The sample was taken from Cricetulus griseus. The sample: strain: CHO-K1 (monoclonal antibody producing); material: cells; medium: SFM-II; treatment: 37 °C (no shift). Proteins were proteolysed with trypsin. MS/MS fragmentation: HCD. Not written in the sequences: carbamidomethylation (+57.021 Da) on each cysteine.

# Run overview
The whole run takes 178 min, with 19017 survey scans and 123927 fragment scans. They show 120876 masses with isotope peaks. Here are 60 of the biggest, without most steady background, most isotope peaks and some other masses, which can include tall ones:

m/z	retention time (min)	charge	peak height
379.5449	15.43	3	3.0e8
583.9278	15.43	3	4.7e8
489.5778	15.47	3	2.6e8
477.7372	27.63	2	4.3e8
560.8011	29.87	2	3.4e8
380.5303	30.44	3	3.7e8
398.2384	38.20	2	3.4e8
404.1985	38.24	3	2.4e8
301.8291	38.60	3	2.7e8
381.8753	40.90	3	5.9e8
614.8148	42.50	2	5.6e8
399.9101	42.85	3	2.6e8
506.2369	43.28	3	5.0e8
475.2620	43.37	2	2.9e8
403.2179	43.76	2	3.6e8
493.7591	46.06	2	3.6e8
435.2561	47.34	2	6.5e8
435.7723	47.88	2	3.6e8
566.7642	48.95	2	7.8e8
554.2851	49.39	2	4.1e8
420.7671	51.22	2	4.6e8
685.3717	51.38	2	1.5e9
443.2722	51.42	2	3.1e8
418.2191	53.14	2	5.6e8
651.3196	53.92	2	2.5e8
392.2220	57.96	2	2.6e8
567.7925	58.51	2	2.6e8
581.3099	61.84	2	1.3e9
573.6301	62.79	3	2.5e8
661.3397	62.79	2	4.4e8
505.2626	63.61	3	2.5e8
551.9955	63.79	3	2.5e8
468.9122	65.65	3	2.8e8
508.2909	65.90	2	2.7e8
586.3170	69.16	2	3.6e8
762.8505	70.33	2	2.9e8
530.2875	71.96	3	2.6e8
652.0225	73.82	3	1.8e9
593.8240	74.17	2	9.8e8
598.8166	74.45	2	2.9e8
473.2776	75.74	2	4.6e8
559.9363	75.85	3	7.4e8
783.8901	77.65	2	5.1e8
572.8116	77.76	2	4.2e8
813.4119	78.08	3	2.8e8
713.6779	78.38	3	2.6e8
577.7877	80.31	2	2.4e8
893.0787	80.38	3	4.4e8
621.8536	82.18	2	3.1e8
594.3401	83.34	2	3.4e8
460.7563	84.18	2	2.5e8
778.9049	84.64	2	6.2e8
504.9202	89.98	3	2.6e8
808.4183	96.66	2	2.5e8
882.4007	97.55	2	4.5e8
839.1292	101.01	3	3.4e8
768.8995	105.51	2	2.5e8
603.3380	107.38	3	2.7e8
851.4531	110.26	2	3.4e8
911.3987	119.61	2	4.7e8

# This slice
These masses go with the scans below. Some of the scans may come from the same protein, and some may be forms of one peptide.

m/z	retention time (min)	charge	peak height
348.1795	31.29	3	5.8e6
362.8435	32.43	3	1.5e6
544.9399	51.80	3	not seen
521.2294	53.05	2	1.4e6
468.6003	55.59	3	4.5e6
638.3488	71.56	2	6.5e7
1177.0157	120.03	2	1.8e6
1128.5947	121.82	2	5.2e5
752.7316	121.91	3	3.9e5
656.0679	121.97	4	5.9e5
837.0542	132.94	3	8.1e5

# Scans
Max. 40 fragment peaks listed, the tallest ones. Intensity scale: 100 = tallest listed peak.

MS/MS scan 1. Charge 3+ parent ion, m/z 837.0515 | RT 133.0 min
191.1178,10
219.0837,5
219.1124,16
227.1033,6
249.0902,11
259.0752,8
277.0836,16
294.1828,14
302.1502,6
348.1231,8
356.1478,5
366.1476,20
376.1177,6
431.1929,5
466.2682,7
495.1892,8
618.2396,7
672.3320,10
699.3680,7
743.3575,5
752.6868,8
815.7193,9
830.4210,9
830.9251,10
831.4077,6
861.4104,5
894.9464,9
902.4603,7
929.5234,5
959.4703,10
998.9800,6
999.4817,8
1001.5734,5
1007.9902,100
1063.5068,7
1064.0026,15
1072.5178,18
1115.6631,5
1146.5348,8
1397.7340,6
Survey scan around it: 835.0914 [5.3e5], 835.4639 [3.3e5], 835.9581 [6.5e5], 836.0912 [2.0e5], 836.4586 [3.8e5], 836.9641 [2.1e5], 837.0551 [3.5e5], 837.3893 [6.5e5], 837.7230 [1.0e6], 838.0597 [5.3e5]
Top candidate: FAM[Oxidation]EPEEFDADTLREFVTAFK, probability 90%
Peak labels: [(191.1178, "a2"), (219.1124, "b2"), (227.1033, "int(EP)"), (249.0902, "int(M[Oxidation]E-CO)"), (259.0752, "int(M[Oxidation]E-H2O)"), (277.0836, "int(M[Oxidation]E)"), (294.1828, "y2"), (302.1502, "b3-CH4SO"), (348.1231, "int(AM[Oxidation]E)"), (356.1478, "int(EPE)"), (366.1476, "b3"), (431.1929, "b4-CH4SO"), (466.2682, "y4"), (495.1892, "b4"), (618.2396, "int(PEEFD)"), (699.3680, "y12++"), (815.7193, "p-CH4SO+++"), (830.4210, "y14++"), (830.9251, "y14++ isotope"), (894.9464, "y15++"), (959.4703, "y16++"), (998.9800, "y17-H2O++"), (999.4817, "y17-NH3++"), (1007.9902, "y17++"), (1063.5068, "y18-H2O++"), (1064.0026, "y18-NH3++"), (1072.5178, "y18++"), (1397.7340, "y12")]

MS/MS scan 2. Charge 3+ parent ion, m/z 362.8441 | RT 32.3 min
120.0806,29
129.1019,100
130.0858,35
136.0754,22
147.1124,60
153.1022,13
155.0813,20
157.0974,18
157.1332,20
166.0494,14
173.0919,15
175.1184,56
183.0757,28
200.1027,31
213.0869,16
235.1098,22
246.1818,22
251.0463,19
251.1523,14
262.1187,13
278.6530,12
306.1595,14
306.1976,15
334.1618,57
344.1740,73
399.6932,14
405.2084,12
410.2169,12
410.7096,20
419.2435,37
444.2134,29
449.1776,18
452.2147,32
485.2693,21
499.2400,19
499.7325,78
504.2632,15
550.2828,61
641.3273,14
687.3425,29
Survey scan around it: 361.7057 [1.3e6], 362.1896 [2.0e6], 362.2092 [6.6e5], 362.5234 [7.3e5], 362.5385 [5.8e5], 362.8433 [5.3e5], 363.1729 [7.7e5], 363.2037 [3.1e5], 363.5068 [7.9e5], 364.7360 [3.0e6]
Top candidate: AQAEHMLMR, probability 99%
Peak labels: [(175.1184, "y1"), (183.0757, "b2-NH3"), (200.1027, "b2"), (306.1595, "y2"), (344.1740, "y5++"), (399.6932, "y6-H2O++"), (419.2435, "y3"), (444.2134, "y7++"), (499.2400, "y8-H2O++"), (499.7325, "y8-NH3++"), (550.2828, "y4"), (687.3425, "y5")]

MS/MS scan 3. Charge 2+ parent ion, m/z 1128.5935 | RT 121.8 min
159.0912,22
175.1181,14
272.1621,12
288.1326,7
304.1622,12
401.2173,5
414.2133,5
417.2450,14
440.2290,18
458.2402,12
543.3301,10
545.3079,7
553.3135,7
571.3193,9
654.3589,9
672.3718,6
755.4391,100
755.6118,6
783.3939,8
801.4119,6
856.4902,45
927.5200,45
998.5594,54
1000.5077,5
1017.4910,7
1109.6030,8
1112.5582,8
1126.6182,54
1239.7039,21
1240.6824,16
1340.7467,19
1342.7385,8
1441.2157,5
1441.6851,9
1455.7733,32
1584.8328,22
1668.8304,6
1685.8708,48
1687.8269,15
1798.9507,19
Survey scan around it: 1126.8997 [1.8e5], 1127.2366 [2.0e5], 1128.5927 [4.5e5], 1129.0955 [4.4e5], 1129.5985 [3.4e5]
Top candidate: GLTWLTEDTLQAATPLQIER, probability 99%
Peak labels: [(159.0912, "imm W"), (175.1181, "y1"), (272.1621, "b3"), (288.1326, "int(TW)"), (304.1622, "y2"), (401.2173, "int(LTW)"), (417.2450, "y3"), (440.2290, "b4-H2O"), (458.2402, "b4"), (543.3301, "a5"), (545.3079, "y4"), (553.3135, "b5-H2O"), (571.3193, "b5"), (654.3589, "b6-H2O"), (672.3718, "b6"), (755.4391, "y6"), (783.3939, "b7-H2O"), (801.4119, "b7"), (856.4902, "y7"), (927.5200, "y8"), (998.5594, "y9"), (1017.4910, "b9"), (1109.6030, "y10-NH3"), (1112.5582, "b10-H2O"), (1126.6182, "y10"), (1239.7039, "y11"), (1340.7467, "y12"), (1455.7733, "y13"), (1584.8328, "y14"), (1668.8304, "y15-NH3"), (1685.8708, "y15"), (1798.9507, "y16")]

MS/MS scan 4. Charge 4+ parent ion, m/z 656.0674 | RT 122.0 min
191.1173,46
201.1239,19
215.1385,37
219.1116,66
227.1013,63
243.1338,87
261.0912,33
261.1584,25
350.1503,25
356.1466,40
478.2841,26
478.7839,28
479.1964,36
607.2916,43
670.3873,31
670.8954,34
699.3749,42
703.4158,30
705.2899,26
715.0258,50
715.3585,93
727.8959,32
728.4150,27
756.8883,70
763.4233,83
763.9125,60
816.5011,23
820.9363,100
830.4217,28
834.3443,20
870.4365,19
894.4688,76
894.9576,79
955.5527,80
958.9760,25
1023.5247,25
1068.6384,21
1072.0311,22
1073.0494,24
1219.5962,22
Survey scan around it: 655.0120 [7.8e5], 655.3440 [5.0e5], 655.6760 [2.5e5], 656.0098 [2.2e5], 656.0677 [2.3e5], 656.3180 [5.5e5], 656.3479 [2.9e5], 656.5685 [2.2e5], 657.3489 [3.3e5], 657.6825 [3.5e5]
Top candidate: FAMEPEEFDADTLREFVTAFKK, probability 90%
Peak labels: [(191.1173, "a2"), (219.1116, "b2"), (350.1503, "b3"), (356.1466, "int(EPE)"), (479.1964, "b4"), (670.3873, "y11++"), (705.2899, "b6"), (715.0258, "y18+++"), (715.3585, "y18+++ isotope"), (727.8959, "y12++"), (763.4233, "y13++"), (820.9363, "y14++"), (834.3443, "b7"), (894.4688, "y15++"), (958.9760, "y16++"), (1023.5247, "y17++"), (1072.0311, "y18++")]

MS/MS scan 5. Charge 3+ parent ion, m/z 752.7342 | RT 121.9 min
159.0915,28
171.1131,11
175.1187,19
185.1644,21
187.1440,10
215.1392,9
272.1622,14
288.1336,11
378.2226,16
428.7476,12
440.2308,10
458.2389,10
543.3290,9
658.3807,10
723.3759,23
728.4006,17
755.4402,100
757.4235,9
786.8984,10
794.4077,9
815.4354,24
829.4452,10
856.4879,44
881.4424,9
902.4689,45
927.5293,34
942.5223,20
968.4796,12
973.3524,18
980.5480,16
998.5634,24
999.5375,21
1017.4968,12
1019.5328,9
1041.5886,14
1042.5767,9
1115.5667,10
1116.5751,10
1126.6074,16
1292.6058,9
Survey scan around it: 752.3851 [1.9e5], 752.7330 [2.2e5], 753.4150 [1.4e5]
Same neutral mass as scan 3, in a different charge state and at about the same time. Recurring here: that scan's b4, b9, y1, y6, y7, y8, y9 and y10.
Top candidate: GLTWLTEDTLQAATPLQIER, probability 99%
Peak labels: [(159.0915, "imm W"), (171.1131, "b2"), (175.1187, "y1"), (187.1440, "int(LT-CO)"), (215.1392, "int(LT)"), (272.1622, "b3"), (288.1336, "int(TW)"), (378.2226, "y6++"), (428.7476, "y7++"), (440.2308, "b4-H2O"), (458.2389, "b4"), (658.3807, "y5"), (728.4006, "y13++"), (755.4402, "y6"), (856.4879, "y7"), (927.5293, "y8"), (980.5480, "y9-H2O"), (998.5634, "y9"), (1017.4968, "b9"), (1126.6074, "y10")]
Probable co-eluting peptide: VLGPLADYLVVNVSSPNTAGLR, charge 3, m/z 752.42; its peaks: y8 815.4354, b8 829.4452, y9 902.4689, b9 942.5223

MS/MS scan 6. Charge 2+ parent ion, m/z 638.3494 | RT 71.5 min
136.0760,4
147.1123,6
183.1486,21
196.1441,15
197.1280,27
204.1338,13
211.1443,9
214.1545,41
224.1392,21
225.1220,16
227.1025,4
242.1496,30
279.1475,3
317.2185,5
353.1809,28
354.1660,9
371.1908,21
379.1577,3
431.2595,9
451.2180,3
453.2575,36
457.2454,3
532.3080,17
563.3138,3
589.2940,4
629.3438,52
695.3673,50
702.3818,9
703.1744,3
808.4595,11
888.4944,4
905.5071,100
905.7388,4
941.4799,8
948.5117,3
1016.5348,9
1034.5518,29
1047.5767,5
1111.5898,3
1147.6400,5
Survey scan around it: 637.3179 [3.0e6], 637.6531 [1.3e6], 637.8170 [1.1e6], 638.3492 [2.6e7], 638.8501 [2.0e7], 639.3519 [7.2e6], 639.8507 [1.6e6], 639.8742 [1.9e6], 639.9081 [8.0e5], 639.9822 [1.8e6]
Top candidate: QLEPIYTNLGK, probability 99%
Peak labels: [(136.0760, "imm Y"), (147.1123, "y1"), (183.1486, "int(PI-CO)"), (204.1338, "y2"), (211.1443, "int(PI)"), (214.1545, "a2"), (224.1392, "b2-H2O"), (225.1220, "b2-NH3"), (227.1025, "int(EP)"), (242.1496, "b2"), (317.2185, "y3"), (353.1809, "b3-H2O"), (354.1660, "b3-NH3"), (371.1908, "b3"), (379.1577, "int(YTN)"), (431.2595, "y4"), (451.2180, "b4-NH3"), (453.2575, "y8++"), (532.3080, "y5"), (563.3138, "b5-H2O"), (589.2940, "int(PIYTN)"), (629.3438, "p-H2O++"), (695.3673, "y6"), (702.3818, "int(PIYTNL)"), (808.4595, "y7"), (905.5071, "y8"), (941.4799, "b8-H2O"), (1016.5348, "y9-H2O"), (1034.5518, "y9"), (1111.5898, "b10-H2O"), (1147.6400, "y10")]

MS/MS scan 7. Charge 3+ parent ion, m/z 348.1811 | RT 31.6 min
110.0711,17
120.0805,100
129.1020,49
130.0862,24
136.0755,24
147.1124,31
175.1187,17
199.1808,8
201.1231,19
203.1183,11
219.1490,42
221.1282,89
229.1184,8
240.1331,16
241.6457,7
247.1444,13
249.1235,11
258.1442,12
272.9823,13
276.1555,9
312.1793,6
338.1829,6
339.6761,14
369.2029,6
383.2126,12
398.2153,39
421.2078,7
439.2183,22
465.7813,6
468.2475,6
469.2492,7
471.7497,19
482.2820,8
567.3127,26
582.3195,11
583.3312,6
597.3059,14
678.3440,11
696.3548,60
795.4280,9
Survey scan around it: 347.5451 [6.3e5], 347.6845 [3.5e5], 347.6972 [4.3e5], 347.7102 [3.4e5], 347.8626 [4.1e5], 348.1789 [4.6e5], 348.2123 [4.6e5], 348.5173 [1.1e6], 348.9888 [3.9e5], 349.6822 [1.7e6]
Top candidate: unidentified

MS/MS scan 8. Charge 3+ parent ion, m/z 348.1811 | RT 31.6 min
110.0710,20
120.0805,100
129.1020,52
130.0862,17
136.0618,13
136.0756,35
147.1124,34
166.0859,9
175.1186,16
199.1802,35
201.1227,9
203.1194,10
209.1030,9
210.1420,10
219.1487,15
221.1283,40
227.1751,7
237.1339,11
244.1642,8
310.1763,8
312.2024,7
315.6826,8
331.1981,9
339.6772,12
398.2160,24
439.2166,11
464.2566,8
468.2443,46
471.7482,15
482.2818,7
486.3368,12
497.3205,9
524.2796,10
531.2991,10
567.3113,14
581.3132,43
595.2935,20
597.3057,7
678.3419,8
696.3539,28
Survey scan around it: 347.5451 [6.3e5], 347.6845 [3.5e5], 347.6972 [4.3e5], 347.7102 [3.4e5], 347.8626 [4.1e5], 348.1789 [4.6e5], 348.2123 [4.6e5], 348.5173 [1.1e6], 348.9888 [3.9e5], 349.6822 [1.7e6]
Top candidate: no reliable match

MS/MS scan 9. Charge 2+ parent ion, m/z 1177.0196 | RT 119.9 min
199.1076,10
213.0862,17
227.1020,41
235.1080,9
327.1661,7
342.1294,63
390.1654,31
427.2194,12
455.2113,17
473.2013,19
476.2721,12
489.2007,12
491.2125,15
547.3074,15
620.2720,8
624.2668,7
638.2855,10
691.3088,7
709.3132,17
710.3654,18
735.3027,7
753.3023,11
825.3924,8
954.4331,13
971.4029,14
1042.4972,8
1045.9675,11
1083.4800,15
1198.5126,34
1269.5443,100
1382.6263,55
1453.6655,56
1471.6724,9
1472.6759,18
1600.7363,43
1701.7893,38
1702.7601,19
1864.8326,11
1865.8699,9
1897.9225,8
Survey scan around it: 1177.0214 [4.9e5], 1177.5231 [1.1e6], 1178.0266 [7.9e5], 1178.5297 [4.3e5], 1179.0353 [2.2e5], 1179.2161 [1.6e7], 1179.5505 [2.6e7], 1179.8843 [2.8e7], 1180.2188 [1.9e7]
Top candidate: DFPEYTFAIADEEDYATEVK, probability 99%
Peak labels: [(199.1076, "int(PE-CO)"), (227.1020, "int(PE)"), (235.1080, "a2"), (390.1654, "int(PEY)"), (476.2721, "y4"), (489.2007, "b4"), (491.2125, "int(PEYT)"), (547.3074, "y5"), (709.3132, "int(PEYTFA)"), (710.3654, "y6"), (735.3027, "b6-H2O"), (753.3023, "b6"), (825.3924, "y7"), (954.4331, "y8"), (971.4029, "b8"), (1045.9675, "y18++"), (1083.4800, "y9"), (1198.5126, "y10"), (1269.5443, "y11"), (1382.6263, "y12"), (1453.6655, "y13"), (1600.7363, "y14"), (1701.7893, "y15"), (1864.8326, "y16")]

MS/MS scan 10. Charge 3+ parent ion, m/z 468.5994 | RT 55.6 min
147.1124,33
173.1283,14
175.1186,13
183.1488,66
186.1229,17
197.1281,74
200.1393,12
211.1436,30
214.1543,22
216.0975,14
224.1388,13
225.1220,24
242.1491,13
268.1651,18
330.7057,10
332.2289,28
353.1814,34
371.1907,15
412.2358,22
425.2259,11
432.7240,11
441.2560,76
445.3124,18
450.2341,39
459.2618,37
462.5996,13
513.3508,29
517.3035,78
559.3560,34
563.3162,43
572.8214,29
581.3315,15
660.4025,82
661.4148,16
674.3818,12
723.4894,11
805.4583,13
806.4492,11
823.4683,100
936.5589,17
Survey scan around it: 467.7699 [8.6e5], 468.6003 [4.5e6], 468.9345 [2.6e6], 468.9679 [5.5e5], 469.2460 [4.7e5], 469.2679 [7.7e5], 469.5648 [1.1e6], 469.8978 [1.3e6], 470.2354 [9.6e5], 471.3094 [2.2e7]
Relative to scan 6, the neutral mass is about 128.09 Da heavier. Recurring here: that scan's b2, b3 and y1. Moved by the same mass: that scan's y2 to 332.2289 (y3 here), y3 to 445.3124 (y4 here), y4 to 559.3560 (y5 here), y5 to 660.4025 (y6 here), y6 to 823.4683 (y7 here).
Top candidate: QLEPIYTNLGKK, probability 99%
Peak labels: [(147.1124, "y1"), (183.1488, "int(PI-CO)"), (186.1229, "int(GK)"), (211.1436, "int(PI)"), (214.1543, "a2"), (216.0975, "int(TN)"), (224.1388, "b2-H2O"), (225.1220, "b2-NH3"), (242.1491, "b2"), (330.7057, "y6++"), (332.2289, "y3"), (353.1814, "b3-H2O"), (371.1907, "b3"), (412.2358, "y7++"), (445.3124, "y4"), (450.2341, "b4-H2O"), (462.5996, "p-H2O+++"), (517.3035, "y9++"), (559.3560, "y5"), (563.3162, "b5-H2O"), (572.8214, "y10-H2O++"), (581.3315, "b5"), (660.4025, "y6"), (805.4583, "y7-H2O"), (823.4683, "y7"), (936.5589, "y8")]

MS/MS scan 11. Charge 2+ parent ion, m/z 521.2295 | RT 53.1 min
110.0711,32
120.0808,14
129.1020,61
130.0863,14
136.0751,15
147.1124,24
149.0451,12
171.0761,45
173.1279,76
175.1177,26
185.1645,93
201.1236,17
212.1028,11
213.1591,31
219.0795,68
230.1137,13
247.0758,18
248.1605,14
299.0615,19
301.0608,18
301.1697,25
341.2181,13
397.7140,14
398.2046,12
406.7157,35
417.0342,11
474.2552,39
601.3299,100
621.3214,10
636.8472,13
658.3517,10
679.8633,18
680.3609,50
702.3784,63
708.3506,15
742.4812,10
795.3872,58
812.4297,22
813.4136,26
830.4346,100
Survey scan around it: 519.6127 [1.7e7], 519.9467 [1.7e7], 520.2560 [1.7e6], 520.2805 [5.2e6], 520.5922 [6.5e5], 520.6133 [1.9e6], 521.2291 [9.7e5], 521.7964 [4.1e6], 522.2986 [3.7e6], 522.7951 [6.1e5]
Top candidate: DMSSFPETK, probability 99%
Peak labels: [(120.0808, "imm F"), (129.1020, "y1-H2O"), (130.0863, "y1-NH3"), (147.1124, "y1"), (219.0795, "a2"), (247.0758, "b2"), (248.1605, "y2"), (474.2552, "y4"), (621.3214, "y5"), (708.3506, "y6"), (795.3872, "y7")]
Probable co-eluting peptide: LVQTPLTDR, charge 2, m/z 521.80; its peaks: y1 175.1177, b2 213.1591, b3 341.2181, y5 601.3299, y6 702.3784, y7 830.4346

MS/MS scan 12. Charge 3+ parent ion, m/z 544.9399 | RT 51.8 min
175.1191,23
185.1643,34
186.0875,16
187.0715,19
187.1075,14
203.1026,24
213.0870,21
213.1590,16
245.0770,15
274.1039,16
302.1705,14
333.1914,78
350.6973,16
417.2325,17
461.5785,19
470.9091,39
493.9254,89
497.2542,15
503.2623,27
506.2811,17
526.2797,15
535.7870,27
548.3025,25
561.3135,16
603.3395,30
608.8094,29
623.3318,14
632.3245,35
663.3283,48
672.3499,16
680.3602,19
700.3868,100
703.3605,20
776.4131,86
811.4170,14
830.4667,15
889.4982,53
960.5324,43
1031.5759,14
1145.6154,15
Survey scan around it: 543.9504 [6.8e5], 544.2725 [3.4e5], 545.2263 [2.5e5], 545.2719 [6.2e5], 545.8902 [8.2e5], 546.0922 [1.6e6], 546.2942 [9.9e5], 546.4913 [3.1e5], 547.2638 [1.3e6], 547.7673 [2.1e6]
Top candidate: SGEDVNAAILDESGKK, probability 99%
Peak labels: [(274.1039, "b3"), (548.3025, "y5"), (663.3283, "y6"), (680.3602, "y13++"), (776.4131, "y7"), (889.4982, "y8"), (960.5324, "y9"), (1031.5759, "y10"), (1145.6154, "y11")]

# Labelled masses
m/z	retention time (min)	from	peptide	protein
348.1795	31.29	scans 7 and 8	no label	-
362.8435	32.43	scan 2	AQAEHMLMR	Plcg1
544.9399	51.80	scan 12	SGEDVNAAILDESGKK	Protein disulfide-isomerase (A0A061HWS2)
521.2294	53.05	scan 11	DMSSFPETK	Plcg1
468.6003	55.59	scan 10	QLEPIYTNLGKK	Protein disulfide-isomerase (A0A061HWS2)
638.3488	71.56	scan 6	QLEPIYTNLGK	Protein disulfide-isomerase (A0A061HWS2)
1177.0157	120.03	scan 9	DFPEYTFAIADEEDYATEVK	Protein disulfide-isomerase (A0A061HWS2)
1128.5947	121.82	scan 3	GLTWLTEDTLQAATPLQIER	Plcg1
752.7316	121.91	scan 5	GLTWLTEDTLQAATPLQIER	Plcg1
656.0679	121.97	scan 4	FAMEPEEFDADTLREFVTAFKK	Protein disulfide-isomerase (A0A061HWS2)
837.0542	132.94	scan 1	FAM[Oxidation]EPEEFDADTLREFVTAFK	Protein disulfide-isomerase (A0A061HWS2)

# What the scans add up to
- Scans 1, 4, 6, 9, 10 and 12: 6 peptides of Protein disulfide-isomerase (H671_8g19557, A0A061HWS2). These scans cover residues 1169-1188, 1195-1232 and 1285-1296 of its 1370 residues.
- Scans 2, 3, 5 and 11: 3 peptides of 1-phosphatidylinositol 4,5-bisphosphate phosphodiesterase gamma (Plcg1, A0A9J7K9A8). These scans cover residues 136-155, 677-685 and 980-988 of its 1320 residues.